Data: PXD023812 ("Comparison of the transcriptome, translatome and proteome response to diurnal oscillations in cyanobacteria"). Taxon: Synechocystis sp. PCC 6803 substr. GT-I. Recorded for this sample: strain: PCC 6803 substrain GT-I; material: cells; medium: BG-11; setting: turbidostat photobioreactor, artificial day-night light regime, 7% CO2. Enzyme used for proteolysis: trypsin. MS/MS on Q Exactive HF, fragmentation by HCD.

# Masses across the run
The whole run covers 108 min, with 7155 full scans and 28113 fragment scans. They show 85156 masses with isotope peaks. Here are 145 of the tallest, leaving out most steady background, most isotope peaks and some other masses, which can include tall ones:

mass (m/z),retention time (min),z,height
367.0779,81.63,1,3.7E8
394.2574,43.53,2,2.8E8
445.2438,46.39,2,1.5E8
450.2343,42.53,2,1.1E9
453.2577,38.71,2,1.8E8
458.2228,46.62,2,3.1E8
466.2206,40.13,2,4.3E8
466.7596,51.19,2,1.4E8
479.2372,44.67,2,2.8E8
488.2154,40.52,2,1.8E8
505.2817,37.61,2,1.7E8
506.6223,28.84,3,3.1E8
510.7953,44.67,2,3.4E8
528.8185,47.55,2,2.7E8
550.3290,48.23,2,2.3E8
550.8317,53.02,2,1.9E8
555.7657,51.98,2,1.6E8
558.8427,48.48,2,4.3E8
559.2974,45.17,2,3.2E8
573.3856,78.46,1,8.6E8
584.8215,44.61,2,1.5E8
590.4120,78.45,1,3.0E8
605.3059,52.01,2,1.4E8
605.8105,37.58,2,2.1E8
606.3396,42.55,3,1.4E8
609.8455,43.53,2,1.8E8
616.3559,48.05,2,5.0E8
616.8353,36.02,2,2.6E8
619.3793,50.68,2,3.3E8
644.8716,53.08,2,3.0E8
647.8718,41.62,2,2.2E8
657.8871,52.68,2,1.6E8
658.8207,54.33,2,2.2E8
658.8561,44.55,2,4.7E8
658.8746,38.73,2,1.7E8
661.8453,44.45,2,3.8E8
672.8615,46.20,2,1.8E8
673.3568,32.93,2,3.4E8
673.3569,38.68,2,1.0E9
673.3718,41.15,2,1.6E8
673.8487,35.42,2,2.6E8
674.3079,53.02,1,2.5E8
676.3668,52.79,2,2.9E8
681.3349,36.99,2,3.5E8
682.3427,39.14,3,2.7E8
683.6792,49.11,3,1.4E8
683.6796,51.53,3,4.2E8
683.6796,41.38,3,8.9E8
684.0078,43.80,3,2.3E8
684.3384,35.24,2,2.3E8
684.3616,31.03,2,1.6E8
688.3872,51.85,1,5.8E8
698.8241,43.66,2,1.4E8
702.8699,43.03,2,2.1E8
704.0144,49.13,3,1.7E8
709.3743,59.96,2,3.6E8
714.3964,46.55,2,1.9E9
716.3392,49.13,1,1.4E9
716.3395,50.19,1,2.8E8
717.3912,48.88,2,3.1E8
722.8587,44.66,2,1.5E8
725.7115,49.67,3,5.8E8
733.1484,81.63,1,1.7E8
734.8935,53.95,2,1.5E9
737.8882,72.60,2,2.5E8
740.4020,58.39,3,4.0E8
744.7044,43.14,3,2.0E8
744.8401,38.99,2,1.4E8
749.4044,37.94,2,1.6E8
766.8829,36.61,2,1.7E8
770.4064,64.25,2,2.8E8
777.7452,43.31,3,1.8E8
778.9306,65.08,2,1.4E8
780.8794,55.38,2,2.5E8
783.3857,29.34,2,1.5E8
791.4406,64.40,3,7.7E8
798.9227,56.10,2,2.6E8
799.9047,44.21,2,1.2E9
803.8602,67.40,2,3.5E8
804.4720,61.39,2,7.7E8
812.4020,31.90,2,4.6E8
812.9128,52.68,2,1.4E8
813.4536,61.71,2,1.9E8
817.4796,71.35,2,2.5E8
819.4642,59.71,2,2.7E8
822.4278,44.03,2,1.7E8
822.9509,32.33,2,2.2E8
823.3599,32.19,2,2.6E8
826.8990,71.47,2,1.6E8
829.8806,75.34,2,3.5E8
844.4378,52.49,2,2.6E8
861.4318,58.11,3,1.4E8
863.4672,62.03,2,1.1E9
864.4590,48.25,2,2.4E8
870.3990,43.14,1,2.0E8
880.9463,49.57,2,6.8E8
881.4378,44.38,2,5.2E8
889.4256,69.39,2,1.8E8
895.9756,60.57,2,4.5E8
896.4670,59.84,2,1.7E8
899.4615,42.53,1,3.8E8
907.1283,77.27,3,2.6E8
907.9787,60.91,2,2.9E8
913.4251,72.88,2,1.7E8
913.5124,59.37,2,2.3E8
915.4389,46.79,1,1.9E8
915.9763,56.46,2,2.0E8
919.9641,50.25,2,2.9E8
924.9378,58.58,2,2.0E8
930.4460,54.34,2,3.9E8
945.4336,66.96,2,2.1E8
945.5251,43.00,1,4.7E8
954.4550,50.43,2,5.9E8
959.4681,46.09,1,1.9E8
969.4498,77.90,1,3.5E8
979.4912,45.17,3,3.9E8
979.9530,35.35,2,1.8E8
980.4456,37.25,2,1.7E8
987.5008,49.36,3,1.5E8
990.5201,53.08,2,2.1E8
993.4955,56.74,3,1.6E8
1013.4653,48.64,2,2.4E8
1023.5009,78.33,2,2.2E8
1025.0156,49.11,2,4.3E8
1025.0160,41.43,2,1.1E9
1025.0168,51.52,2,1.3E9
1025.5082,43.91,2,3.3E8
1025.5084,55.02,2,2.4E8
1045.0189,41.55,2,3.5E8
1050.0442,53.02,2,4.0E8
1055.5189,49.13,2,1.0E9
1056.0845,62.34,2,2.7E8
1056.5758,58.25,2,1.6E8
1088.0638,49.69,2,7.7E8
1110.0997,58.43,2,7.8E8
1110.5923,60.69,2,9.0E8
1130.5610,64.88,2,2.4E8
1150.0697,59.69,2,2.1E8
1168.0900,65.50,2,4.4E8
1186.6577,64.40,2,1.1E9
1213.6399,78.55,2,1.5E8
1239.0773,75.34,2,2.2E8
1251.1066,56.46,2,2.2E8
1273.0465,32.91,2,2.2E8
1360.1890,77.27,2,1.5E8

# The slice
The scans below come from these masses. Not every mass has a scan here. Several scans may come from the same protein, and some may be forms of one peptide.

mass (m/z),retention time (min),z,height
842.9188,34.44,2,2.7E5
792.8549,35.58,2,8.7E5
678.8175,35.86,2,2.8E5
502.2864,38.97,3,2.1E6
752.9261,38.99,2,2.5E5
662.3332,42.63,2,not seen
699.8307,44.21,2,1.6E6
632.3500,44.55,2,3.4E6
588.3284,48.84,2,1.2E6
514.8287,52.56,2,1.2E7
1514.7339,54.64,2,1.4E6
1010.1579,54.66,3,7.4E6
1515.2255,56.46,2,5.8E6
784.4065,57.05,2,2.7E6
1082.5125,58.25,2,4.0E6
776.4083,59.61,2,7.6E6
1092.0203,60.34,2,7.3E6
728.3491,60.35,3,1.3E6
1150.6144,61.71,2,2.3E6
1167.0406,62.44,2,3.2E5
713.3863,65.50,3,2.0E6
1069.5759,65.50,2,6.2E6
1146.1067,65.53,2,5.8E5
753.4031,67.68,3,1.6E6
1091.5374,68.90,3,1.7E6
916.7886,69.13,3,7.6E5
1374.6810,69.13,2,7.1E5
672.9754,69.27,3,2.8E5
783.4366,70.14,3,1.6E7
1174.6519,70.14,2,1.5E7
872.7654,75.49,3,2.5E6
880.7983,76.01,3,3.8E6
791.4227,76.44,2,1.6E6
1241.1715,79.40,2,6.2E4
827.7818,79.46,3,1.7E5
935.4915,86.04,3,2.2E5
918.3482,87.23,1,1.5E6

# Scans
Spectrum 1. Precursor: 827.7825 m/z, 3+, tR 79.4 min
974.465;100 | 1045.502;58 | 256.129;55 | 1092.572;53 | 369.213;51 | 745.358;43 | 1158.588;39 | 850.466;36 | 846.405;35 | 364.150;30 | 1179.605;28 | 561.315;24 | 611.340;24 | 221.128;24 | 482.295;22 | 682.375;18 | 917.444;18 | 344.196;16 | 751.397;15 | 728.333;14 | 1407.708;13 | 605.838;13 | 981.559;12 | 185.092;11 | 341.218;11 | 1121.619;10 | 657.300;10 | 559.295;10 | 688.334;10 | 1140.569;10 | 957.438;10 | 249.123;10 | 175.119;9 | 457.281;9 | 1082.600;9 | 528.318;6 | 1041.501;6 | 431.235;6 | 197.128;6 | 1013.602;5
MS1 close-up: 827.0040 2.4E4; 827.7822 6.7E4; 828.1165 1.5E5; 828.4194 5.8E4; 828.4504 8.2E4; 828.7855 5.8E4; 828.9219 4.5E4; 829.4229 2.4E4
Identified fragments:
y1 +R: 175.119
y3 +QQ: 431.235
y4 +Q: 559.295
y5 +E: 688.334
y6 +G: 745.358
y7 +T: 846.405
y8 +A: 917.444
y9 +G: 974.465
y10 +A: 1045.502
y11 +L: 1158.588
b2 +(+26)-TG: 185.092
b3 +A: 256.129
b4 +L: 369.213
b5 +L: 482.295
b6 +E: 611.340
b7 +A: 682.375
b10 +SVL: 981.559
b11 +T: 1082.600
y6-NH3: 728.333
y9-NH3: 957.438
y11-H2O: 1140.569
b8-H2O: 751.397
b9-H2O: 850.466
b12-H2O: 1121.619
a4: 341.218
Top candidate: (+26)-TGALLEASVLTGAILAGATGEQQQR
ID confidence: 0.85
Source protein: dimethylallyltranstransferase (crtE, P72683)

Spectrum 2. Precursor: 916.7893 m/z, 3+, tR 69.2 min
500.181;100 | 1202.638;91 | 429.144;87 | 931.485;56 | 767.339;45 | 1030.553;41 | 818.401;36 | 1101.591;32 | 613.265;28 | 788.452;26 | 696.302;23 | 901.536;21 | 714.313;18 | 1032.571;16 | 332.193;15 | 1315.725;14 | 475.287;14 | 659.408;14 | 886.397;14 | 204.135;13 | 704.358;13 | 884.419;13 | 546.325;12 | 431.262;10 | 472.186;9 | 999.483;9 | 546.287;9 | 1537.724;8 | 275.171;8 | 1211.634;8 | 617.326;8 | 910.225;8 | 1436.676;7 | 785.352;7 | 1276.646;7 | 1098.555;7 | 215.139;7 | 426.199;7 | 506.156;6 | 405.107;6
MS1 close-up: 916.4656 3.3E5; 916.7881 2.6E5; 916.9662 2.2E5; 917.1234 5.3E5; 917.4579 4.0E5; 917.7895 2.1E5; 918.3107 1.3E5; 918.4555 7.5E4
Identified fragments:
y3 +GAK: 275.171
y5 +SL: 475.287
y6 +A: 546.325
y7 +L: 659.408
y8 +E: 788.452
y9 +L: 901.536
y10 +M: 1032.571
y12 +DE: 1276.646
y13 +C(cam): 1436.676
y14 +T: 1537.724
b10: 1098.555
b11 +I: 1211.634
Top candidate: LVPEAQLM(ox)AEITC(cam)DEMLELASLGAK
ID confidence: 0.98
Source protein: aspartate kinase (lysC, P74569)

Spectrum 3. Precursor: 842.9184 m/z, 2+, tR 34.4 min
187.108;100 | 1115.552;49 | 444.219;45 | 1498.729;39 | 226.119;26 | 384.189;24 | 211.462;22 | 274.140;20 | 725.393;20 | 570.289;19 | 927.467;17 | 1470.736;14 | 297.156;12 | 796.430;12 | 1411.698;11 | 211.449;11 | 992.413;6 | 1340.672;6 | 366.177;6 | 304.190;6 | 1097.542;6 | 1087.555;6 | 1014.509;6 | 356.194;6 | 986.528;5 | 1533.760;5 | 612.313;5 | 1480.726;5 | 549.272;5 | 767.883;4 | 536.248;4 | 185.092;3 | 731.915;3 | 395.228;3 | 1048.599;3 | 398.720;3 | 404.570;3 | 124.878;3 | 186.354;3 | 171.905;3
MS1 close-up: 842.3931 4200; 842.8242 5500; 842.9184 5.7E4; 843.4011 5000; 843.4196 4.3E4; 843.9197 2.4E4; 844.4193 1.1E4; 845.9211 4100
Identified fragments:
y2 +PA: 187.108
y3 +S: 274.140
y6 +PQA: 570.289
b4: 444.219
b6 +PA: 612.313
b7 +I: 725.393
b8 +A: 796.430
b8(2+): 398.720
b9 +M: 927.467
b10 +S: 1014.509
b11 +T: 1115.552
b13 +PQ: 1340.672
b14 +A: 1411.698
b15 +S: 1498.729
b11-H2O: 1097.542
b11-H2O(2+): 549.272
b15-H2O: 1480.726
a11: 1087.555
a15: 1470.736
SP internal: 185.092
PQ internal: 226.119
PQA internal: 297.156
PQAS internal: 384.189
Top candidate: RTADPAIAMSTPQASPA
ID confidence: 0.99
Source protein: Ribonuclease Z (rnz, Q55132)

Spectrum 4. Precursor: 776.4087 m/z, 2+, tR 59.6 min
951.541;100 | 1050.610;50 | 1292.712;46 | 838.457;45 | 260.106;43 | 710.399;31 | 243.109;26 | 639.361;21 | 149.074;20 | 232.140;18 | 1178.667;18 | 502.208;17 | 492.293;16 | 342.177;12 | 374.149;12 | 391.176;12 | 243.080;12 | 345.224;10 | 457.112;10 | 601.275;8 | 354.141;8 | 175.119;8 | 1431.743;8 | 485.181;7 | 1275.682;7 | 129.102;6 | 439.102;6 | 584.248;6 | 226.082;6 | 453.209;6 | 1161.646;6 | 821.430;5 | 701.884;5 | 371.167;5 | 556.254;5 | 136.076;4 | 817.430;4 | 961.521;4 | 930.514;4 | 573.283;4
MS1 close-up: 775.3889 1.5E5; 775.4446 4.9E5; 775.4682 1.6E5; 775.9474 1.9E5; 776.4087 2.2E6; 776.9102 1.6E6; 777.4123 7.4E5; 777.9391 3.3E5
Identified fragments:
y1 +R: 175.119
y2 +G: 232.140
y3 +L: 345.224
y4 +F: 492.293
y5 +F: 639.361
y6 +A: 710.399
y7 +Q: 838.457
y8 +L: 951.541
y9 +V: 1050.610
y10 +Q: 1178.667
y11 +N: 1292.712
b2 +MQ: 260.106
b3 +N: 374.149
b4 +Q: 502.208
b5 +V: 601.275
y7-NH3: 821.430
y10-NH3: 1161.646
y11-NH3: 1275.682
b2-NH3: 243.080
b4-NH3: 485.181
b5-NH3: 584.248
a5: 573.283
QN internal: 243.109
NQV internal: 342.177
QNQ internal: 371.167
Top candidate: MQNQVLQAFFLGR
ID confidence: 0.99
Source protein: Thylakoid protein sll1769 (sll1769, P73628)

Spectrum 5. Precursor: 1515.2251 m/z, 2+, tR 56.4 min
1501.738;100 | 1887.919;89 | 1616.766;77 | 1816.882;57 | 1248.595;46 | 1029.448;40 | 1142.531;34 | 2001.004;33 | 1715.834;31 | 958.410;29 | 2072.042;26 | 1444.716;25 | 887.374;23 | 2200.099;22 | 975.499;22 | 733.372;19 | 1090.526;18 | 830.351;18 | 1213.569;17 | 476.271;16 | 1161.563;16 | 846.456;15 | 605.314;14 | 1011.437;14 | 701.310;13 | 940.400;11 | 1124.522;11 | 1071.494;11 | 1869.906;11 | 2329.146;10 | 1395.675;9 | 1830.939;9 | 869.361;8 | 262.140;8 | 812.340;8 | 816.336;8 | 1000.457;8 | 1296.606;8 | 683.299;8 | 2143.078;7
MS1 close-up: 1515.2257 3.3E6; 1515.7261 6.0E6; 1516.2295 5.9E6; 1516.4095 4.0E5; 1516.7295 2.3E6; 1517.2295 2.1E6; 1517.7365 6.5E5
Identified fragments:
y2 +DK: 262.140
y4 +TL: 476.271
y5 +E: 605.314
y6 +Q: 733.372
y7 +L: 846.456
y8 +E: 975.499
y9 +D: 1090.526
y10 +A: 1161.563
y11 +S: 1248.595
y13 +PV: 1444.716
y14 +G: 1501.738
y15 +D: 1616.766
y16 +V: 1715.834
y17 +T: 1816.882
y18 +A: 1887.919
y19 +I: 2001.004
y20 +A: 2072.042
y21 +A: 2143.078
y22 +G: 2200.099
y23 +E: 2329.146
b7: 701.310
b8 +E: 830.351
b9 +G: 887.374
b10 +A: 958.410
b11 +A: 1029.448
b12 +I: 1142.531
b13 +A: 1213.569
y18-H2O: 1869.906
b7-H2O: 683.299
b8-H2O: 812.340
b9-H2O: 869.361
b10-H2O: 940.400
b11-H2O: 1011.437
b12-H2O: 1124.522
b14-H2O: 1296.606
b15-H2O: 1395.675
Top candidate: AAN(deam)DVTQEGAAIATVDGPVSADELQETLDK
ID confidence: 0.80
Lower-ranked matches: AANDVTQ(deam)EGAAIATVDGPVSADELQETLDK (prob. 0.15)
Source protein: Thylakoid protein sll1769 (sll1769, P73628)

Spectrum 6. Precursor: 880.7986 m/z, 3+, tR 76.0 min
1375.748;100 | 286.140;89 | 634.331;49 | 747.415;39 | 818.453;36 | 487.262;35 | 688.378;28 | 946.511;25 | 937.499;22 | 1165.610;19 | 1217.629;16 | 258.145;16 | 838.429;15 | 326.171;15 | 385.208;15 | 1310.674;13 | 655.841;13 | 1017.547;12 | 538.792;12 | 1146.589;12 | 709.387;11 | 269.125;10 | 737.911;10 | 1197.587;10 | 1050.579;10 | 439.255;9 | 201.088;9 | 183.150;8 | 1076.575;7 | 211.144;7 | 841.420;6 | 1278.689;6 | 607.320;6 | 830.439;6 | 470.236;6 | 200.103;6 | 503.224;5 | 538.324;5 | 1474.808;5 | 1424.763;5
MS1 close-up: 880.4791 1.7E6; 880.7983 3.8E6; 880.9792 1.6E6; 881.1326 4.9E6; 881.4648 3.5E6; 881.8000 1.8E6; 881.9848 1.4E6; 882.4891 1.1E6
Identified fragments:
y4: 487.262
y5 +F: 634.331
y6 +I: 747.415
y7 +A: 818.453
y8 +Q: 946.511
y9 +A: 1017.547
y10 +E: 1146.589
y11 +A: 1217.629
b5: 503.224
b8 +PLQ: 841.420
b11 +LEN: 1197.587
b12 +L: 1310.674
y4-NH3: 470.236
PGN internal: 269.125
LAEA internal: 385.208
PGNPLQ internal: 607.320
Top candidate: YAPGNPLQLENLLAEAQAIFPNTR
ID confidence: 0.99
Source protein: Ribonuclease Z (rnz, Q55132)

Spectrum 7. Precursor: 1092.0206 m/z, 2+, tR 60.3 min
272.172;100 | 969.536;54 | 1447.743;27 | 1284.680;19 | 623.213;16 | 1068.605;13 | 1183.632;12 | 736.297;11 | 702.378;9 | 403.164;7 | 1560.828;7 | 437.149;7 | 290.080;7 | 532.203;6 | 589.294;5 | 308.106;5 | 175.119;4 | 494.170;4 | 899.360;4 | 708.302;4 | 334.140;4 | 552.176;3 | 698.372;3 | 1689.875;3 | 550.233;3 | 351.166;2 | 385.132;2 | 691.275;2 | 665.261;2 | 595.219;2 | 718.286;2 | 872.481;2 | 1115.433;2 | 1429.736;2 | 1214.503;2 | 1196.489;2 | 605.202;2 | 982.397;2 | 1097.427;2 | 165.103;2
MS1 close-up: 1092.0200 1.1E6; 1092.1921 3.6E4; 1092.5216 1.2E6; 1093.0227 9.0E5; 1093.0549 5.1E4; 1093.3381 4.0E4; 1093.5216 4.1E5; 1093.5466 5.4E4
Identified fragments:
y1 +R: 175.119
y2 +P: 272.172
y5 +TTD: 589.294
y6 +L: 702.378
y8 +GI: 872.481
y9 +P: 969.536
y10 +V: 1068.605
y11 +D: 1183.632
y12 +T: 1284.680
y13 +Y: 1447.743
y14 +I: 1560.828
y15 +E: 1689.875
b3 +ADF: 334.140
b4 +C(cam): 494.170
b5 +E: 623.213
b6 +I: 736.297
b7 +Y: 899.360
b9 +TD: 1115.433
b10 +V: 1214.503
y13-H2O: 1429.736
b5-H2O: 605.202
b6-H2O: 718.286
b8-H2O: 982.397
b9-H2O: 1097.427
b10-H2O: 1196.489
a5: 595.219
a6: 708.302
C(cam)E internal: 290.080
FC(cam) internal: 308.106
C(cam)EI internal: 403.164
FC(cam)E internal: 437.149
FC(cam)EI internal: 550.233
DFC(cam)E internal: 552.176
Top candidate: ADFC(cam)EIYTDVPGILTTDPR
ID confidence: 0.99
Source protein: aspartate kinase (lysC, P74569)

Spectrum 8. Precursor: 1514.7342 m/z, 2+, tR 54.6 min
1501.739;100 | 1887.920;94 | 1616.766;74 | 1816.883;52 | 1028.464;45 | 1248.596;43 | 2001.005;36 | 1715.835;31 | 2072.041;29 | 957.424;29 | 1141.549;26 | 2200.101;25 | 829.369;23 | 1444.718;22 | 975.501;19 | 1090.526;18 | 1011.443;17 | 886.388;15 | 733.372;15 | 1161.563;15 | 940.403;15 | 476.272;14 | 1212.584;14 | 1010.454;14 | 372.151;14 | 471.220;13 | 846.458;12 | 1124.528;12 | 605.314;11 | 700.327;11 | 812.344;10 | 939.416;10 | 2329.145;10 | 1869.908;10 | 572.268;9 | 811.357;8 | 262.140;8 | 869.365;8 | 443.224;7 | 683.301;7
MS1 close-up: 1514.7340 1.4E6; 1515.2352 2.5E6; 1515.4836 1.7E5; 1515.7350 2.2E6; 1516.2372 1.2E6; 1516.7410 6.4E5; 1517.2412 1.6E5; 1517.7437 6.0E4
Identified fragments:
y2 +DK: 262.140
y4 +TL: 476.272
y5 +E: 605.314
y6 +Q: 733.372
y7 +L: 846.458
y8 +E: 975.501
y9 +D: 1090.526
y10 +A: 1161.563
y11 +S: 1248.596
y13 +PV: 1444.718
y14 +G: 1501.739
y15 +D: 1616.766
y16 +V: 1715.835
y17 +T: 1816.883
y18 +A: 1887.920
y19 +I: 2001.005
y20 +A: 2072.041
y22 +GA: 2200.101
y23 +E: 2329.145
b4: 372.151
b5 +V: 471.220
b6 +T: 572.268
b7 +Q: 700.327
b8 +E: 829.369
b9 +G: 886.388
b10 +A: 957.424
b11 +A: 1028.464
b12 +I: 1141.549
b13 +A: 1212.584
y18-H2O: 1869.908
b7-NH3: 683.301
b8-H2O: 811.357
b8-NH3: 812.344
b9-NH3: 869.365
b10-H2O: 939.416
b10-NH3: 940.403
b11-H2O: 1010.454
b11-NH3: 1011.443
b12-NH3: 1124.528
a5: 443.224
Top candidate: AANDVTQEGAAIATVDGPVSADELQETLDK
ID confidence: 0.99
Source protein: Thylakoid protein sll1769 (sll1769, P73628)

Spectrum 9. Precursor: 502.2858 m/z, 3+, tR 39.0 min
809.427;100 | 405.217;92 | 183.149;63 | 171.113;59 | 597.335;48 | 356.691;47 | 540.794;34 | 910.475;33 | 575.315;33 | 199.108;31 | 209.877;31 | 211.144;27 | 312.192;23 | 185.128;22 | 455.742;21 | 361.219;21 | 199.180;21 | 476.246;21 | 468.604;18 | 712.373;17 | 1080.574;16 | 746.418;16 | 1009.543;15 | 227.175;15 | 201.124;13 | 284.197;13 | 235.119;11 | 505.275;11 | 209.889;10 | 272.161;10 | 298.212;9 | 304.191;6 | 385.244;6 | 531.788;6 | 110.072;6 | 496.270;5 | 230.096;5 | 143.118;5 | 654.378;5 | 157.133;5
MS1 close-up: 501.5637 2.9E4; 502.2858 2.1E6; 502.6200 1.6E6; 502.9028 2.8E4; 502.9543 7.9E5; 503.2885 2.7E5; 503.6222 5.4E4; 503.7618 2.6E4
Identified fragments:
y3 +VSR: 361.219
y4 +D: 476.246
y5 +V: 575.315
y6 +H: 712.373
y6(2+): 356.691
y7 +P: 809.427
y7(2+): 405.217
y8 +T: 910.475
y8(2+): 455.742
y9 +V: 1009.543
y9(2+): 505.275
y10 +A: 1080.574
y10(2+): 540.794
y11(2+) +L: 597.335
y13(3+) +PI: 468.604
b2 +TP: 199.108
b3 +I: 312.192
y9-H2O(2+): 496.270
y10-H2O(2+): 531.788
a2: 171.113
a3: 284.197
LA-CO internal: 157.133
PI-CO internal: 183.149
LA internal: 185.128
IL-CO internal: 199.180
VT internal: 201.124
PI internal: 211.144
IL internal: 227.175
PH internal: 235.119
AVT internal: 272.161
ILA internal: 298.212
LAVT internal: 385.244
imm. H: 110.072
Top candidate: TPILAVTPHVDVSR
ID confidence: 0.99
Source protein: Pyruvate kinase 2 (pyk2, P73534)

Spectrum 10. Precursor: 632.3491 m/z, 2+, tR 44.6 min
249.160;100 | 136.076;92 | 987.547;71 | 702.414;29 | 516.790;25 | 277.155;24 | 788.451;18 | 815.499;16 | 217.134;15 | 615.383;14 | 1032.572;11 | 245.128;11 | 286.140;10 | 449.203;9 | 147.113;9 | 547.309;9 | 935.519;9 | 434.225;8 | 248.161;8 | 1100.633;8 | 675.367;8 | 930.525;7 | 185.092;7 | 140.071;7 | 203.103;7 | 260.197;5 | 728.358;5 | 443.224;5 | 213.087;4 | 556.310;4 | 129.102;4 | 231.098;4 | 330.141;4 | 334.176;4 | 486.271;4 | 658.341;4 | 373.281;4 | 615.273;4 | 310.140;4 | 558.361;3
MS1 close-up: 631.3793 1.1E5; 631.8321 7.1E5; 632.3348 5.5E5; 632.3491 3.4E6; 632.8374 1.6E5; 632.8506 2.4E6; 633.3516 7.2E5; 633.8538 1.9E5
Identified fragments:
y1 +K: 147.113
y2 +L: 260.197
y3 +I: 373.281
y5 +GQ: 558.361
y6 +G: 615.383
y7 +S: 702.414
y8 +L: 815.499
y9 +D: 930.525
y10 +G: 987.547
y11 +L: 1100.633
b2 +YL: 277.155
b3 +G: 334.176
b4 +D: 449.203
y1-H2O: 129.102
a2: 249.160
LGD internal: 286.140
SGGQ internal: 330.141
imm. Y: 136.076
Top candidate: YLGDLSGGQILK
ID confidence: 0.99
Source protein: Heme oxygenase 1 (pbsA1, P72849)

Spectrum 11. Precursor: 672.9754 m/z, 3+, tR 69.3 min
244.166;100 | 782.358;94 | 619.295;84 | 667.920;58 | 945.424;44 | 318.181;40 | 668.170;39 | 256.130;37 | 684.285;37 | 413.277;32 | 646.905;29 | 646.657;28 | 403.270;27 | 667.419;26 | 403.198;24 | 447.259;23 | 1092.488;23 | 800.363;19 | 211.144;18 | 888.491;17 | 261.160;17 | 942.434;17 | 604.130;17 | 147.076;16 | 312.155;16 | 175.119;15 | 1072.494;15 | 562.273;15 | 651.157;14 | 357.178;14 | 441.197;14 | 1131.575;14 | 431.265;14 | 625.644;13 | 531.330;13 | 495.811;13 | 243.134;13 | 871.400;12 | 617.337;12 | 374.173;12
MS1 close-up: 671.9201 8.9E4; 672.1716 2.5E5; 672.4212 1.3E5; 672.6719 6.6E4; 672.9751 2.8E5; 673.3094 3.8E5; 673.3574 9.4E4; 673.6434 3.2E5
Identified fragments:
y1 +R: 175.119
y4 +SNW: 562.273
y5 +G: 619.295
y6 +Y: 782.358
y7 +Y: 945.424
y8 +F: 1092.488
b3 +(pyro)-QSL: 312.155
b4 +E: 441.197
b6 +QD: 684.285
b9 +LQF: 1072.494
QDL internal: 357.178
Top candidate: (pyro)-QSLEQDLQFYYGSNWR
ID confidence: 0.99
Source protein: Heme oxygenase 1 (pbsA1, P72849)

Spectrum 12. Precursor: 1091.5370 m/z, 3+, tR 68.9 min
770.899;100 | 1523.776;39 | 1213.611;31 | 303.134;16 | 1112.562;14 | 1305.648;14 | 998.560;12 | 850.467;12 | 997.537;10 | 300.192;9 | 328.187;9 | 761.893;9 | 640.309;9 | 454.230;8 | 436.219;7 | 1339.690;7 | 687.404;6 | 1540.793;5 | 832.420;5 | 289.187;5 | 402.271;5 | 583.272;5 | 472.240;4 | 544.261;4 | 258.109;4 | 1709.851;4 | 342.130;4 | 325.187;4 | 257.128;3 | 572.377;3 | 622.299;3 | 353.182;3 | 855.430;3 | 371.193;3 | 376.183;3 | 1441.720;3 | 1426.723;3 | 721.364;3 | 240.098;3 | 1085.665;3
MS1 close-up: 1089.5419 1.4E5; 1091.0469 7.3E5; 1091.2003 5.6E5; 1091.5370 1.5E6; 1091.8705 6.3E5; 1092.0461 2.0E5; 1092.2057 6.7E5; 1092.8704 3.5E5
Identified fragments:
y7: 832.420
y11: 1305.648
Top candidate: TYGDYFPQVLTVPEDLQPTFQPFSEQPK with an M+1 precursor
ID confidence: 0.40
Source protein: Uncharacterized protein (sll7090, Q6ZEA8), if the peptide is right

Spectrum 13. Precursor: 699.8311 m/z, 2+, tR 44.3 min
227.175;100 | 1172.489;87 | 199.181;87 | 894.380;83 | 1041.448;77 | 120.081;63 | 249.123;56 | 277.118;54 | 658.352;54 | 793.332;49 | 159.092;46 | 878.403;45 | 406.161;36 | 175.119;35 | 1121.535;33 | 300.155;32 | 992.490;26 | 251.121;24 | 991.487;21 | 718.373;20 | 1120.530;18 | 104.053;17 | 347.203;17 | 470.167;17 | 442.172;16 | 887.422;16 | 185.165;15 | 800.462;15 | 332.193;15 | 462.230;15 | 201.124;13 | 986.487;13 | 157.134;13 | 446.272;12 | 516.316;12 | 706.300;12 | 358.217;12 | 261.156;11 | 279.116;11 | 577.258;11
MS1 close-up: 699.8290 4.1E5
Identified fragments:
y1 +R: 175.119
y3 +AT: 347.203
y4 +D: 462.230
y5 +D: 577.258
y6 +E: 706.300
y7 +S: 793.332
y8 +T: 894.380
y9 +F: 1041.448
y10 +M: 1172.489
b2 +IL: 227.175
b3 +M: 358.217
a2: 199.181
FT internal: 249.123
MF-CO internal: 251.121
MF internal: 279.116
imm. M: 104.053
imm. F: 120.081
Top candidate: ILMFTSEDDATR
ID confidence: 0.99
Source protein: Sll0860 protein (sll0860, P73586)
Probable second peptide in the scan: FEEIC(cam)SDLIDR, charge 2, m/z 698.82; its peaks: b2 277.118, b3 406.161, y4 516.316, y6 718.373, y7 878.403, y8 991.487, y9 1120.530

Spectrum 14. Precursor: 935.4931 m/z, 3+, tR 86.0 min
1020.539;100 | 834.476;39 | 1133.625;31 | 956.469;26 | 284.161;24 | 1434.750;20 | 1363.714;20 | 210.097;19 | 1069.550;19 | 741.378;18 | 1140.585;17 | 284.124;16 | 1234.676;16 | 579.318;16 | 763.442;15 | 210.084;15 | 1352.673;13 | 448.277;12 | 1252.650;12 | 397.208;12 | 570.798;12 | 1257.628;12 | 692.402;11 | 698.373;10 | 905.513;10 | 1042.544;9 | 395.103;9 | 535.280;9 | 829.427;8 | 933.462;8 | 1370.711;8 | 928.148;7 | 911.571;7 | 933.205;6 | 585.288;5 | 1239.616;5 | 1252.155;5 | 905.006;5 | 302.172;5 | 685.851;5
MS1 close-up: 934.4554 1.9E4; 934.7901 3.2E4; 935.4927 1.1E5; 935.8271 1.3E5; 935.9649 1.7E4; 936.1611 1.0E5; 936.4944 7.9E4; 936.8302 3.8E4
Identified fragments:
y4: 448.277
y5 +M: 579.318
y6 +I: 692.402
y7 +A: 763.442
y8 +A: 834.476
y9 +A: 905.513
y10 +N(deam): 1020.539
y11 +L: 1133.625
y12 +T: 1234.676
y13 +E: 1363.714
y14 +A: 1434.750
y25(2+): 1252.155
b3 +TSI: 302.172
b6 +PN(deam)A: 585.288
b7 +I: 698.373
b11: 1042.544
b13 +SQ: 1257.628
b14 +I: 1370.711
b3-H2O: 284.161
b13-H2O: 1239.616
PN(deam)A internal: 284.124
IPN(deam)A internal: 397.208
y25(2+) isotope: 1252.650
Top candidate: TSIPN(deam)AISSAVSQIAETLN(deam)AAAIMSLTK
ID confidence: 0.95
Source protein: Pyruvate kinase 2 (pyk2, P73534)

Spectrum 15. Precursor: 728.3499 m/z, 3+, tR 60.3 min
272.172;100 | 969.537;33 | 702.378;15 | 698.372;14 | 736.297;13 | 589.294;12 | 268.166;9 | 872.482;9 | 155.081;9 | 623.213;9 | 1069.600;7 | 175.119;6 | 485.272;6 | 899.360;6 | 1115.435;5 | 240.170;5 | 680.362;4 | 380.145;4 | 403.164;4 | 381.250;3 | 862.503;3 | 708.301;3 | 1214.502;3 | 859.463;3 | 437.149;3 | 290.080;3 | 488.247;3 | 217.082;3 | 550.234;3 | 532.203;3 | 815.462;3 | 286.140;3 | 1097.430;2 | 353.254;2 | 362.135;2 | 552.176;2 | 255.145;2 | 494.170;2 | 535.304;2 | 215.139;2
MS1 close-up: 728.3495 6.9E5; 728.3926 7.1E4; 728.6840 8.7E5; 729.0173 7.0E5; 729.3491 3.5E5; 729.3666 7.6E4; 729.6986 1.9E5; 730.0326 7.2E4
Same neutral mass as scan 7, at another charge and at about the same time. Shared peaks include scan 7's b9, b10, y1, y2, y5, y6, y8 and y9.
Identified fragments:
y1 +R: 175.119
y2 +P: 272.172
y4 +TD: 488.247
y5 +T: 589.294
y6 +L: 702.378
y7 +I: 815.462
y8 +G: 872.482
y9 +P: 969.537
y9(2+): 485.272
b4: 494.170
b5 +E: 623.213
b6 +I: 736.297
b7 +Y: 899.360
b9 +TD: 1115.435
b10 +V: 1214.502
y2-NH3: 255.145
b9-H2O: 1097.430
a6: 708.301
PG internal: 155.081
LT internal: 215.139
TD internal: 217.082
PGI internal: 268.166
C(cam)E internal: 290.080
YTD-H2O internal: 362.135
YTD internal: 380.145
PGIL internal: 381.250
C(cam)EI internal: 403.164
FC(cam)E internal: 437.149
FC(cam)EI internal: 550.234
DFC(cam)E internal: 552.176
Top candidate: ADFC(cam)EIYTDVPGILTTDPR
ID confidence: 0.99
Source protein: aspartate kinase (lysC, P74569)

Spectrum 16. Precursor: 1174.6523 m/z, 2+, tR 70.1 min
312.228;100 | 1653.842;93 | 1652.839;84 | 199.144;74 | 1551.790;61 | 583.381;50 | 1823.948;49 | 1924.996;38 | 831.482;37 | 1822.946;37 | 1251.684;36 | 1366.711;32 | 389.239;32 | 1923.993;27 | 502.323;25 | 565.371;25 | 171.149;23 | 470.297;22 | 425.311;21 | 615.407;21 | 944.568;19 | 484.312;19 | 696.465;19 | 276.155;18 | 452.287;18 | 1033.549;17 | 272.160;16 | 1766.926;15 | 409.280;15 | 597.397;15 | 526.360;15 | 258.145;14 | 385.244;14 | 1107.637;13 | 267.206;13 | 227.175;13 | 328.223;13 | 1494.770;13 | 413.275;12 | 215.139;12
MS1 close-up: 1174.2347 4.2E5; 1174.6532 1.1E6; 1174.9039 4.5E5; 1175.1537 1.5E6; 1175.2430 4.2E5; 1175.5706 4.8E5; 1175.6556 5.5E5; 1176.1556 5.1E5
Identified fragments:
y2 +EK: 276.155
y3 +L: 389.239
y4 +L: 502.323
y5 +L: 615.407
y7 +SE: 831.482
y8 +L: 944.568
y9 +Y: 1107.637
y11 +GS: 1251.684
y12 +D: 1366.711
y13 +Q: 1494.770
y14 +G: 1551.790
y15 +T: 1652.839
y17 +GI: 1822.946
y18 +T: 1923.993
b2 +VV: 199.144
b3 +L: 312.228
b4 +L: 425.311
b5 +T: 526.360
b6 +G: 583.381
b7 +I: 696.465
y2-H2O: 258.145
y4-H2O: 484.312
y5-H2O: 597.397
b6-H2O: 565.371
a2: 171.149
LT internal: 215.139
LL internal: 227.175
LTG internal: 272.160
LLT internal: 328.223
LLTG internal: 385.244
y15 isotope: 1653.842
y17 isotope: 1823.948
y18 isotope: 1924.996
Top candidate: VVLLTGITGQDGSYLSELLLEK
ID confidence: 0.99
Source protein: GDP-mannose 4,6-dehydratase (rfbD, P72586)

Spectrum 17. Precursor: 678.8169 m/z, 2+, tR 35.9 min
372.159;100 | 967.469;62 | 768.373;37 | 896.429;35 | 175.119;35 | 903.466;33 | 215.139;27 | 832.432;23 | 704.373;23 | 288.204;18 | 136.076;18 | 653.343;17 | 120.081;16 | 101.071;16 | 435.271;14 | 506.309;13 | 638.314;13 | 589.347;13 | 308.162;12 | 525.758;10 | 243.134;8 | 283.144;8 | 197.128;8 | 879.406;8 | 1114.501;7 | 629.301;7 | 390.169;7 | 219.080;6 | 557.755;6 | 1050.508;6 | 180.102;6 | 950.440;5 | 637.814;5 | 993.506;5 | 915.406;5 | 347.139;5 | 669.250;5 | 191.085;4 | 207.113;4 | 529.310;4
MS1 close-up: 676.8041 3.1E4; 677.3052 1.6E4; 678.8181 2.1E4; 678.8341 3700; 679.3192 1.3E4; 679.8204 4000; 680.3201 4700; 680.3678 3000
Identified fragments:
y1 +R: 175.119
y2 +I: 288.204
y3 +F: 435.271
y4 +A: 506.309
y5 +M(ox): 653.343
y6 +D: 768.373
y7 +Q: 896.429
y8 +A: 967.469
y9 +M(ox): 1114.501
y9(2+): 557.755
b2 +EL: 243.134
b3 +M(ox): 390.169
y5-CH4SO: 589.347
y6-CH4SO: 704.373
y7-CH4SO: 832.432
y7-NH3: 879.406
y8-CH4SO: 903.466
y8-NH3: 950.440
y9-CH4SO: 1050.508
y9-CH4SO(2+): 525.758
b3-H2O: 372.159
a2: 215.139
M(ox)A-CO internal: 191.085
M(ox)A internal: 219.080
M(ox)AQ internal: 347.139
imm. Q: 101.071
imm. F: 120.081
Top candidate: ELM(ox)AQDM(ox)AFIR
ID confidence: 0.99
Source protein: GDP-mannose 4,6-dehydratase (rfbD, P72586)

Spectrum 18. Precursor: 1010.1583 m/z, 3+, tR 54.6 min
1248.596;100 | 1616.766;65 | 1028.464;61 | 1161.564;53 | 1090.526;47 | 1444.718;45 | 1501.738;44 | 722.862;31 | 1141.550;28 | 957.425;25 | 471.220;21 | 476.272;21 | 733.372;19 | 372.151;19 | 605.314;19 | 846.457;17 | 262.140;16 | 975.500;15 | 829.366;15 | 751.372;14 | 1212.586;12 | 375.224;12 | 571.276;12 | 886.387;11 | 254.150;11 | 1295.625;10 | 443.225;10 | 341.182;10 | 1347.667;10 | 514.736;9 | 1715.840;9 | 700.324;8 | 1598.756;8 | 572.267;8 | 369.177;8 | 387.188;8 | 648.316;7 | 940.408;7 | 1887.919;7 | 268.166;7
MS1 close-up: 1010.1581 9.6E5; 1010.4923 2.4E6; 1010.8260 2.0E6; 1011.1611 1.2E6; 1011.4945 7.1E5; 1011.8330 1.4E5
The same neutral mass as scan 8, in a different charge state and at about the same time. Recurring here: scan 8's y9, y10, y11, y13, y14, y15, y16 and y18.
Identified fragments:
y2 +DK: 262.140
y3 +L: 375.224
y4 +T: 476.272
y5 +E: 605.314
y6 +Q: 733.372
y7 +L: 846.457
y8 +E: 975.500
y9 +D: 1090.526
y10 +A: 1161.564
y11 +S: 1248.596
y12 +V: 1347.667
y13 +P: 1444.718
y13(2+): 722.862
y14 +G: 1501.738
y14(2+): 751.372
y15 +D: 1616.766
y16 +V: 1715.840
y18 +AT: 1887.919
b4: 372.151
b5 +V: 471.220
b6 +T: 572.267
b7 +Q: 700.324
b8 +E: 829.366
b9 +G: 886.387
b10 +A: 957.425
b11 +A: 1028.464
b12 +I: 1141.550
b13 +A: 1212.586
y15-H2O: 1598.756
b10-NH3: 940.408
b14-H2O: 1295.625
a5: 443.225
GPV internal: 254.150
GPVS internal: 341.182
VDGP internal: 369.177
ATVD internal: 387.188
Top candidate: AANDVTQEGAAIATVDGPVSADELQETLDK
ID confidence: 0.99
Source protein: Thylakoid protein sll1769 (sll1769, P73628)

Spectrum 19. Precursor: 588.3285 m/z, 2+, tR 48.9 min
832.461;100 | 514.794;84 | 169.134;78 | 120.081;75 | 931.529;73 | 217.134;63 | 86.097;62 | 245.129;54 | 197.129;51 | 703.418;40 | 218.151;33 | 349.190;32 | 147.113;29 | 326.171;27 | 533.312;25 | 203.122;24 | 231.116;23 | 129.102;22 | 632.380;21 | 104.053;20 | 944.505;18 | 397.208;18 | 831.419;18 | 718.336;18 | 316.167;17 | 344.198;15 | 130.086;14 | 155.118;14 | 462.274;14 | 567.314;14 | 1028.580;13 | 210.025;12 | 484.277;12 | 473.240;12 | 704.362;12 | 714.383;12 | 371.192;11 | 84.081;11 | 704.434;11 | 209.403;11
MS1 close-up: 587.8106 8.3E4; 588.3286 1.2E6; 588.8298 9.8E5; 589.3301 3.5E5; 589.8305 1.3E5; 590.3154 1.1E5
Identified fragments:
y1 +K: 147.113
y2 +A: 218.151
y3 +M: 349.190
y4 +I: 462.274
y5 +A: 533.312
y6 +V: 632.380
y7 +A: 703.418
y8 +E: 832.461
y9 +V: 931.529
y10 +P: 1028.580
y10(2+): 514.794
b2 +FP: 245.129
b3 +V: 344.198
b4 +E: 473.240
b7 +AVA: 714.383
y1-H2O: 129.102
y1-NH3: 130.086
a2: 217.134
PV-CO internal: 169.134
PV internal: 197.129
AIM internal: 316.167
PVE internal: 326.171
EAVA internal: 371.192
PVEA internal: 397.208
PVEAVA internal: 567.314
imm. K-NH3: 84.081
imm. L/I: 86.097
imm. M: 104.053
imm. F: 120.081
Top candidate: FPVEAVAIMAK
ID confidence: 0.99
Source protein: Pyruvate kinase 2 (pyk2, P73534)

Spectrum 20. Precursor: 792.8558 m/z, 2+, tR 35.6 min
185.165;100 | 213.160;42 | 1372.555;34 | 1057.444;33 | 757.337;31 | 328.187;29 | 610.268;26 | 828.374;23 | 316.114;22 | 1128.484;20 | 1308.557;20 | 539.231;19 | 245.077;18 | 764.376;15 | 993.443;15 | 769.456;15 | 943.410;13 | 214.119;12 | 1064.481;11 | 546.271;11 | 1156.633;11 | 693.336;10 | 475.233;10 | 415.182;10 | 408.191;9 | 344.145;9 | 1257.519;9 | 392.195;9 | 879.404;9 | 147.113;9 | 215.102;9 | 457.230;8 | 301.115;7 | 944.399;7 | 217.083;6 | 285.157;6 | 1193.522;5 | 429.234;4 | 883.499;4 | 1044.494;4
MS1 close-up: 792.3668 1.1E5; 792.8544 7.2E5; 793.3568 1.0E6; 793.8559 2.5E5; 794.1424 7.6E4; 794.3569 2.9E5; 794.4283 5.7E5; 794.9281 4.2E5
Identified fragments:
y1 +K: 147.113
y3 +NM(ox): 408.191
y4 +M: 539.231
y5 +A: 610.268
y8 +DAF: 943.410
y9 +N: 1057.444
y10 +A: 1128.484
y11 +E: 1257.519
y12 +D: 1372.555
b2 +IV: 213.160
b3 +D: 328.187
b4 +E: 457.230
b7 +AND: 757.337
b8 +A: 828.374
y4-CH4SO: 475.233
y5-CH4SO: 546.271
y6-CH4SO: 693.336
y7-CH4SO: 764.376
y8-CH4SO: 879.404
y9-CH4SO: 993.443
y10-CH4SO: 1064.481
y11-CH4SO: 1193.522
y12-CH4SO: 1308.557
a2: 185.165
a4: 429.234
VD internal: 215.102
DE-CO internal: 217.083
DE internal: 245.077
AND internal: 301.115
DEA internal: 316.114
VDE internal: 344.145
VDEA internal: 415.182
Top candidate: IVDEANDAFAMNM(ox)K
ID confidence: 0.60
Lower-ranked matches: IVDEANDAFAM(ox)NMK (prob. 0.40)
Source protein: Heme oxygenase 1 (pbsA1, P72849)

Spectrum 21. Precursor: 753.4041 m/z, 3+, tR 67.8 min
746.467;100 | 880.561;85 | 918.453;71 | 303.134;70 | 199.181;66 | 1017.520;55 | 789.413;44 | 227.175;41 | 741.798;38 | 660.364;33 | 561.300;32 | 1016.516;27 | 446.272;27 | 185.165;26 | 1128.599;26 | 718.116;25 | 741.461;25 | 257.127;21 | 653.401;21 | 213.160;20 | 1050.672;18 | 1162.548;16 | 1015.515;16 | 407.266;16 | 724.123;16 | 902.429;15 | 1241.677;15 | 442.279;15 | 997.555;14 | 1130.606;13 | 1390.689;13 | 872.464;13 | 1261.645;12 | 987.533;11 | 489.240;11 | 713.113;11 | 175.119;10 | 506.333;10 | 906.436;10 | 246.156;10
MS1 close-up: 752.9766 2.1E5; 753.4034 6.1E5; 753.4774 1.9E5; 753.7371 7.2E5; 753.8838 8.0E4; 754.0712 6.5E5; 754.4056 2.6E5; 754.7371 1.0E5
Identified fragments:
y1 +R: 175.119
y2 +A: 246.156
y4 +TV: 446.272
y5 +D: 561.300
y6 +V: 660.364
y7 +E: 789.413
y8 +E: 918.453
y9 +V: 1017.520
y10 +L: 1130.606
y11 +M: 1261.645
y12 +E: 1390.689
y18(2+): 1016.516
b2 +IL: 227.175
b9: 997.555
b10 +M: 1128.599
b11 +L: 1241.677
a2: 199.181
LV-CO internal: 185.165
LV internal: 213.160
Top candidate: ILLDDGKLEMLVEEVDTVAR
ID confidence: 0.99
Source protein: Pyruvate kinase 2 (pyk2, P73534)

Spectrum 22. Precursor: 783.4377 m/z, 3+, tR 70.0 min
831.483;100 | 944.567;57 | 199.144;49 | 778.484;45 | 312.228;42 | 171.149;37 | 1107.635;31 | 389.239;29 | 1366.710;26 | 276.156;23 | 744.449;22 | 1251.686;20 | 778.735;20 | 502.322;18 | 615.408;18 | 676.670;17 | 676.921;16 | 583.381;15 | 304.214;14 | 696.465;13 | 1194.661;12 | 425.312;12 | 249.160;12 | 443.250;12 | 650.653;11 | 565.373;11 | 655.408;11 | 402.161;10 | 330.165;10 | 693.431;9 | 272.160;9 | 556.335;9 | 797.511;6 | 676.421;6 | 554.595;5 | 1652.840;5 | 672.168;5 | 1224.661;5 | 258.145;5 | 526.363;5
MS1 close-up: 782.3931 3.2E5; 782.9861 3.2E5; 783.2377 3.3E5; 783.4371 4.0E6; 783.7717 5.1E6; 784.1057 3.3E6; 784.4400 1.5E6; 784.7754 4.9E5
The same neutral mass as scan 16, at another charge and at about the same time. The peaks in common include scan 16's y4, y5, y7, y8, y9, y11, y12 and y15.
Identified fragments:
y2 +EK: 276.156
y3 +L: 389.239
y4 +L: 502.322
y5 +L: 615.408
y6 +E: 744.449
y7 +S: 831.483
y8 +L: 944.567
y9 +Y: 1107.635
y10 +S: 1194.661
y11 +G: 1251.686
y12 +D: 1366.710
y15 +TGQ: 1652.840
b2 +VV: 199.144
b3 +L: 312.228
b4 +L: 425.312
b5 +T: 526.363
b6 +G: 583.381
b7 +I: 696.465
b8 +T: 797.511
y2-H2O: 258.145
b6-H2O: 565.373
a2: 171.149
LTG internal: 272.160
LSE internal: 330.165
TGQD internal: 402.161
LSEL internal: 443.250
Top candidate: VVLLTGITGQDGSYLSELLLEK
ID confidence: 0.99
Source protein: GDP-mannose 4,6-dehydratase (rfbD, P72586)

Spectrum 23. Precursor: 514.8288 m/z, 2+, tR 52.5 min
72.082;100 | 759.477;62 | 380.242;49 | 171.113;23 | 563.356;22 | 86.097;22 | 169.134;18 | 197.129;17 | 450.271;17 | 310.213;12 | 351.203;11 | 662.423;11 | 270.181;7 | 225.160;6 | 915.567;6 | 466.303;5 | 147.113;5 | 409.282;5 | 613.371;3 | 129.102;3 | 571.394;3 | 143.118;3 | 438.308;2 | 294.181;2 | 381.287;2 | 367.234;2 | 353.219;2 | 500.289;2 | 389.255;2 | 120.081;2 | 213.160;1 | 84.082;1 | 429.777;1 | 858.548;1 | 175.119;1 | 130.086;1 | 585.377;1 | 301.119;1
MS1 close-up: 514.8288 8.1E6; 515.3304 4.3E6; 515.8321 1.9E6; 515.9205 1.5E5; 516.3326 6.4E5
Identified fragments:
y1 +K: 147.113
y2 +F: 294.181
y3 +G: 351.203
y4 +V: 450.271
y5 +I: 563.356
y6 +V: 662.423
y7 +P: 759.477
y7(2+): 380.242
y8 +V: 858.548
y8(2+): 429.777
y9 +G: 915.567
b2 +LG: 171.113
b3 +V: 270.181
b4 +P: 367.234
b5 +V: 466.303
y1-H2O: 129.102
y1-NH3: 130.086
a2: 143.118
a5: 438.308
VP-CO internal: 169.134
VP internal: 197.129
VI internal: 213.160
PVI internal: 310.213
GVPV internal: 353.219
VPVI internal: 409.282
PVIVGF internal: 613.371
imm. V: 72.082
imm. K-NH3: 84.082
imm. L/I: 86.097
imm. F: 120.081
Top candidate: LGVPVIVGFK
ID confidence: 0.99
Source protein: Pyruvate kinase 2 (pyk2, P73534)

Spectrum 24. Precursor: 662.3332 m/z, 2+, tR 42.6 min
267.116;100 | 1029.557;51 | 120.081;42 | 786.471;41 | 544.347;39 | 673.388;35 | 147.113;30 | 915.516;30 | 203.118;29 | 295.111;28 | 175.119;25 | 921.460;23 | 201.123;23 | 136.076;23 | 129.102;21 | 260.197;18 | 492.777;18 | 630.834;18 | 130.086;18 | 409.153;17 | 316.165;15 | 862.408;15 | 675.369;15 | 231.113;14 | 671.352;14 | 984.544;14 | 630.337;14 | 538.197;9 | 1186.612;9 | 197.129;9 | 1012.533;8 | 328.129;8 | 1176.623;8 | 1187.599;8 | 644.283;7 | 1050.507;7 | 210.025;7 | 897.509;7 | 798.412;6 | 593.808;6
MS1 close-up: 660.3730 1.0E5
Identified fragments:
y1 +K: 147.113
y2 +I: 260.197
y5 +GNL: 544.347
y6 +E: 673.388
y7 +L: 786.471
y8 +E: 915.516
y9 +N: 1029.557
y10 +F: 1176.623
b2 +M(ox)F: 295.111
b3 +N: 409.153
b4 +E: 538.197
y1-H2O: 129.102
y1-NH3: 130.086
y8-H2O: 897.509
y9-NH3: 1012.533
b2-CH4SO: 231.113
a2: 267.116
precursor-CH4SO(2+): 630.337
imm. F: 120.081
precursor-CH4SO(2+) isotope: 630.834
Top candidate: M(ox)FNELEGNLIK
ID confidence: 0.99
Source protein: Heme oxygenase 1 (pbsA1, P72849)

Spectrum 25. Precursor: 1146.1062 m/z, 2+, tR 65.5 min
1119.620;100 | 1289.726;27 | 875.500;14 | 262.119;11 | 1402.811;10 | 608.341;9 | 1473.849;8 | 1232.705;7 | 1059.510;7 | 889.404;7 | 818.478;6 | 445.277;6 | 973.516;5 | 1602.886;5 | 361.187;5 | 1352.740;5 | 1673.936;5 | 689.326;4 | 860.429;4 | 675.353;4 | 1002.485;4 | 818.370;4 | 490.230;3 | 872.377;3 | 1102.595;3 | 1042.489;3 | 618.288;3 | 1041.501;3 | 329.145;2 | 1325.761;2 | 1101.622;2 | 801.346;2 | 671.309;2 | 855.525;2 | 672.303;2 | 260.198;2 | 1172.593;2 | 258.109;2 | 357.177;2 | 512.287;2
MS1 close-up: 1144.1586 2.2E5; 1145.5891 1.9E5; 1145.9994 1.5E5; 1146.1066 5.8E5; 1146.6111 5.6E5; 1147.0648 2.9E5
Identified fragments:
y2 +LK: 260.198
y4 +GQ: 445.277
y5 +Y: 608.341
y7 +PI: 818.478
y8 +G: 875.500
y10 +PF: 1119.620
y11 +I: 1232.705
y12 +G: 1289.726
y13 +L: 1402.811
y14 +A: 1473.849
y15 +E: 1602.886
y16 +A: 1673.936
b2 +FN: 262.119
b3 +V: 361.187
b4 +E: 490.230
b5 +Q: 618.288
b6 +A: 689.326
b7 +E: 818.370
b8 +A: 889.404
b9 +L: 1002.485
b10 +G: 1059.510
b11 +I: 1172.593
y10-NH3: 1102.595
b6-H2O: 671.309
b6-NH3: 672.303
b7-NH3: 801.346
b8-NH3: 872.377
b10-H2O: 1041.501
b10-NH3: 1042.489
EQ internal: 258.109
EQA internal: 329.145
VEQ internal: 357.177
PFGPI internal: 512.287
PFGPIY internal: 675.353
Top candidate: FNVEQAEALGIPFGPIYGQLK
ID confidence: 0.99
Source protein: Ribonuclease Z (rnz, Q55132)

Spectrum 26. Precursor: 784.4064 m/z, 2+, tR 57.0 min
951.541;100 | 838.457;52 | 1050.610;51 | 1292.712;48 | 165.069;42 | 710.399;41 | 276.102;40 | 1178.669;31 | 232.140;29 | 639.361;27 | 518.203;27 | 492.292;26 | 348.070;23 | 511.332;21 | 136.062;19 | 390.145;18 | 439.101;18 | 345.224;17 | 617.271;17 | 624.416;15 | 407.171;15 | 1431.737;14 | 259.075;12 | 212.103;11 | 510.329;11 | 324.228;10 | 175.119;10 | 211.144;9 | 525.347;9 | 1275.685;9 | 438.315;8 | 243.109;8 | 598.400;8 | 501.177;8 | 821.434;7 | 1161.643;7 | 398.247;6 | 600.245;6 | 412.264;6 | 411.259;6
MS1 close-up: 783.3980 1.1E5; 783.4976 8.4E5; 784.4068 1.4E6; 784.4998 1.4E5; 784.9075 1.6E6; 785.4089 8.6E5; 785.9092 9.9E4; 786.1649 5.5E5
Against scan 4, the neutral mass is about 16.00 Da heavier. The peaks in common include that scan's y4, y5, y6, y7, y8, y9, y10 and y11. Shifted by that mass: that scan's b2 to 276.102, b3 to 390.145, b4 to 518.203, b5 to 617.271.
Identified fragments:
y1 +R: 175.119
y2 +G: 232.140
y3 +L: 345.224
y4 +F: 492.292
y5 +F: 639.361
y6 +A: 710.399
y7 +Q: 838.457
y8 +L: 951.541
y9 +V: 1050.610
y10 +Q: 1178.669
y11 +N: 1292.712
b2 +M(ox)Q: 276.102
b3 +N: 390.145
b4 +Q: 518.203
b5 +V: 617.271
y7-NH3: 821.434
y10-NH3: 1161.643
y11-NH3: 1275.685
b2-CH4SO: 212.103
b2-NH3: 259.075
b4-NH3: 501.177
b5-NH3: 600.245
QN internal: 243.109
Top candidate: M(ox)QNQVLQAFFLGR
ID confidence: 0.99
Source protein: Thylakoid protein sll1769 (sll1769, P73628)

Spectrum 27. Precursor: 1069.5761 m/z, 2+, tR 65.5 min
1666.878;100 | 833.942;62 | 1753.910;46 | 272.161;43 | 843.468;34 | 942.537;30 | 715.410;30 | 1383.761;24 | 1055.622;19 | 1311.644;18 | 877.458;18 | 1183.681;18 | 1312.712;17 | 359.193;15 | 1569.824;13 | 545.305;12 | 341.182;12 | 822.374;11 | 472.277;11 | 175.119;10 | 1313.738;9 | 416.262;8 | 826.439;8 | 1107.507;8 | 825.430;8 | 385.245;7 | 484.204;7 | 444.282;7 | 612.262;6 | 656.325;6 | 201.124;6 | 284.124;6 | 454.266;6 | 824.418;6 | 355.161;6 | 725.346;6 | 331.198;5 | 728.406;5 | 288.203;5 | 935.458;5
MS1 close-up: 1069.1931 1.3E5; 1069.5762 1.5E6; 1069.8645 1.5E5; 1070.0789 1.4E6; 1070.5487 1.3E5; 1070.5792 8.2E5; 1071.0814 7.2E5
Identified fragments:
y1 +R: 175.119
y2 +I: 288.203
y3 +Q: 416.262
y4 +E: 545.305
y6 +GL: 715.410
y7 +Q: 843.468
y8 +V: 942.537
y9 +L: 1055.622
y10 +Q: 1183.681
y11 +E: 1312.712
y12 +A: 1383.761
y14 +GE: 1569.824
y15 +P: 1666.878
y15(2+): 833.942
y16 +S: 1753.910
y16(2+): 877.458
b3 +TGI: 272.161
b4 +I: 385.245
b5 +S: 472.277
y15-NH3(2+): 825.430
b5-H2O: 454.266
a5: 444.282
IS internal: 201.124
PGE internal: 284.124
PGEA internal: 355.161
PGEAE internal: 484.204
PGEAEQ internal: 612.262
Top candidate: TGIISPGEAEQLVQGLEQIR
ID confidence: 0.99
Source protein: Argininosuccinate lyase (argH, P73257)

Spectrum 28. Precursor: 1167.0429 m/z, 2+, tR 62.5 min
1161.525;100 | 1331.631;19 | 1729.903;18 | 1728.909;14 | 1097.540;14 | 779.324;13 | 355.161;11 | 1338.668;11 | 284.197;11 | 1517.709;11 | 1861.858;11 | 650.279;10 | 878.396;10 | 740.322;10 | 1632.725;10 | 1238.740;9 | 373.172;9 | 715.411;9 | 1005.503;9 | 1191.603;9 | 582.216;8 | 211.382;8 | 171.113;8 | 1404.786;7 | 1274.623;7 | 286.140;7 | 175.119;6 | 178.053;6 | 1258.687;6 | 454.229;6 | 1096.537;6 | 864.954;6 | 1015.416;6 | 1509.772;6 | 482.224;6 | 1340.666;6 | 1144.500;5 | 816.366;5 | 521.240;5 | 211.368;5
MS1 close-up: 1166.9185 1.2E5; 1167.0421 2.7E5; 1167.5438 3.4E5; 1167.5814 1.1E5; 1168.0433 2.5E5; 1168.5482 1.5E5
Identified fragments:
y4: 521.240
y5 +E: 650.279
y6 +E: 779.324
y7 +V: 878.396
y9 +PW: 1161.525
y11 +GI: 1331.631
y12 +W: 1517.709
y13 +D: 1632.725
y15 +TQ: 1861.858
b2 +VA: 171.113
b3 +D: 286.140
b4 +S: 373.172
b8: 816.366
y9-NH3: 1144.500
b4-H2O: 355.161
b5-H2O: 454.229
Top candidate: VADSVTQDWGIPWVEENMEK
ID confidence: 0.99
Source protein: Uncharacterized protein (sll7090, Q6ZEA8)

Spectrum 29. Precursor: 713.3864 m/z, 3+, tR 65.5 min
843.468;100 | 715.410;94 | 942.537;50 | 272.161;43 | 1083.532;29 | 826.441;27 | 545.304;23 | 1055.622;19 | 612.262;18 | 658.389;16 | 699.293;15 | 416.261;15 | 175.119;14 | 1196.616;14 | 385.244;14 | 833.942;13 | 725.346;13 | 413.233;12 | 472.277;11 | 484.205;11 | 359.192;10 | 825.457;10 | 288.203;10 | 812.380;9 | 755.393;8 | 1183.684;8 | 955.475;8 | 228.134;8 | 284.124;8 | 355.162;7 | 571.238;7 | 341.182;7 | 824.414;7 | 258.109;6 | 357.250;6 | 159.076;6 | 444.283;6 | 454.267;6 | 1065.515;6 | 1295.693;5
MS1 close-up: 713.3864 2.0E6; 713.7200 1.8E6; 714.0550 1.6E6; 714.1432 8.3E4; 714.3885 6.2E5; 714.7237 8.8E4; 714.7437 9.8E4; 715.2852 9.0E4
The same neutral mass as scan 27, at another charge and at about the same time. Shared peaks include that scan's y3, y4, y6, y7, y8, y9, y10 and y15(2+).
Identified fragments:
y1 +R: 175.119
y2 +I: 288.203
y3 +Q: 416.261
y4 +E: 545.304
y5 +L: 658.389
y6 +G: 715.410
y7 +Q: 843.468
y8 +V: 942.537
y9 +L: 1055.622
y10 +Q: 1183.684
y15(2+): 833.942
b2 +TG: 159.076
b3 +I: 272.161
b4 +I: 385.244
b5 +S: 472.277
b8 +PGE: 755.393
b10 +AE: 955.475
b11 +Q: 1083.532
b12 +L: 1196.616
b13 +V: 1295.693
y7-H2O: 825.457
y7-H2O(2+): 413.233
b5-H2O: 454.267
b11-H2O: 1065.515
a4: 357.250
a5: 444.283
VQ internal: 228.134
EQ internal: 258.109
PGE internal: 284.124
PGEA internal: 355.162
PGEAE internal: 484.205
PGEAEQ internal: 612.262
Top candidate: TGIISPGEAEQLVQGLEQIR
ID confidence: 0.99
Source protein: Argininosuccinate lyase (argH, P73257)

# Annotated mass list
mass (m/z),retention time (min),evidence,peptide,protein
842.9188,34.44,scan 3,RTADPAIAMSTPQASPA,rnz
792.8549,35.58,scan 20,IVDEANDAFAMNM(ox)K (site uncertain),pbsA1
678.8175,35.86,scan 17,ELM(ox)AQDM(ox)AFIR,rfbD
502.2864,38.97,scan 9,TPILAVTPHVDVSR,pyk2
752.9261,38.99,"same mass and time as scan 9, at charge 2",TPILAVTPHVDVSR,pyk2
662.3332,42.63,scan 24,M(ox)FNELEGNLIK,pbsA1
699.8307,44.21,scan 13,ILMFTSEDDATR,Sll0860 protein (P73586)
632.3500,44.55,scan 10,YLGDLSGGQILK,pbsA1
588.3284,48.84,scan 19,FPVEAVAIMAK,pyk2
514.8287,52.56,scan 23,LGVPVIVGFK,pyk2
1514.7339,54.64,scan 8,AANDVTQEGAAIATVDGPVSADELQETLDK,sll1769
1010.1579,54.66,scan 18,AANDVTQEGAAIATVDGPVSADELQETLDK,sll1769
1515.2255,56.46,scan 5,AAN(deam)DVTQEGAAIATVDGPVSADELQETLDK (site uncertain),sll1769
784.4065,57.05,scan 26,M(ox)QNQVLQAFFLGR,sll1769
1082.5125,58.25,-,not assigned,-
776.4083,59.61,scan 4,MQNQVLQAFFLGR,sll1769
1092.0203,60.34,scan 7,ADFC(cam)EIYTDVPGILTTDPR,lysC
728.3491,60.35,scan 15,ADFC(cam)EIYTDVPGILTTDPR,lysC
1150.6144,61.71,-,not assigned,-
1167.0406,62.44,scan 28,VADSVTQDWGIPWVEENMEK,Uncharacterized protein (Q6ZEA8)
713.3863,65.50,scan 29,TGIISPGEAEQLVQGLEQIR,argH
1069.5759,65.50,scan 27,TGIISPGEAEQLVQGLEQIR,argH
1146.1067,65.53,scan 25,FNVEQAEALGIPFGPIYGQLK,rnz
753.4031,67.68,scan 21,ILLDDGKLEMLVEEVDTVAR,pyk2
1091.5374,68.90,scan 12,TYGDYFPQVLTVPEDLQPTFQPFSEQPK with an M+1 precursor (only a guess),"Uncharacterized protein (Q6ZEA8), if the peptide is right"
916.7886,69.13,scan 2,LVPEAQLM(ox)AEITC(cam)DEMLELASLGAK,lysC
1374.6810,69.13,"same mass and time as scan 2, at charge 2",LVPEAQLM(ox)AEITC(cam)DEMLELASLGAK,lysC
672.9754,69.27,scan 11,(pyro)-QSLEQDLQFYYGSNWR,pbsA1
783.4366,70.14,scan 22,VVLLTGITGQDGSYLSELLLEK,rfbD
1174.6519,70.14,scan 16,VVLLTGITGQDGSYLSELLLEK,rfbD
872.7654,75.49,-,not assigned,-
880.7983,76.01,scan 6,YAPGNPLQLENLLAEAQAIFPNTR,rnz
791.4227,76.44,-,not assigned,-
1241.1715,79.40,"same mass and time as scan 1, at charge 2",(+26)-TGALLEASVLTGAILAGATGEQQQR,crtE
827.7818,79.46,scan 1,(+26)-TGALLEASVLTGAILAGATGEQQQR,crtE
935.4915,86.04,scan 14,TSIPN(deam)AISSAVSQIAETLN(deam)AAAIMSLTK,pyk2
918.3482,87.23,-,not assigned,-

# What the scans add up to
- Scans 2, 7 and 15: 2 peptides of aspartate kinase (lysC, P74569). These scans cover residues 168-211 of its 600 residues.
- Scans 3, 6 and 25: 3 peptides of Ribonuclease Z (rnz, Q55132). These scans cover residues 158-178, 274-297 and 310-326 of its 326 residues.
- Scans 4, 5, 8, 18 and 26: 2 peptides of Thylakoid protein sll1769 (sll1769, P73628). These scans cover residues 1-13 and 56-85 of its 105 residues.
- Scans 9, 14, 19, 21 and 23: 5 peptides of Pyruvate kinase 2 (pyk2, P73534). These scans cover residues 129-148, 327-337, 357-384, 399-412 and 550-559 of its 591 residues.
- Scans 10, 11, 20 and 24: 4 peptides of Heme oxygenase 1 (pbsA1, P72849). These scans cover residues 78-93, 128-139 and 188-212 of its 240 residues.
- Scans 16, 17 and 22: 2 peptides of GDP-mannose 4,6-dehydratase (rfbD, P72586). These scans cover residues 6-27 and 344-354 of its 362 residues.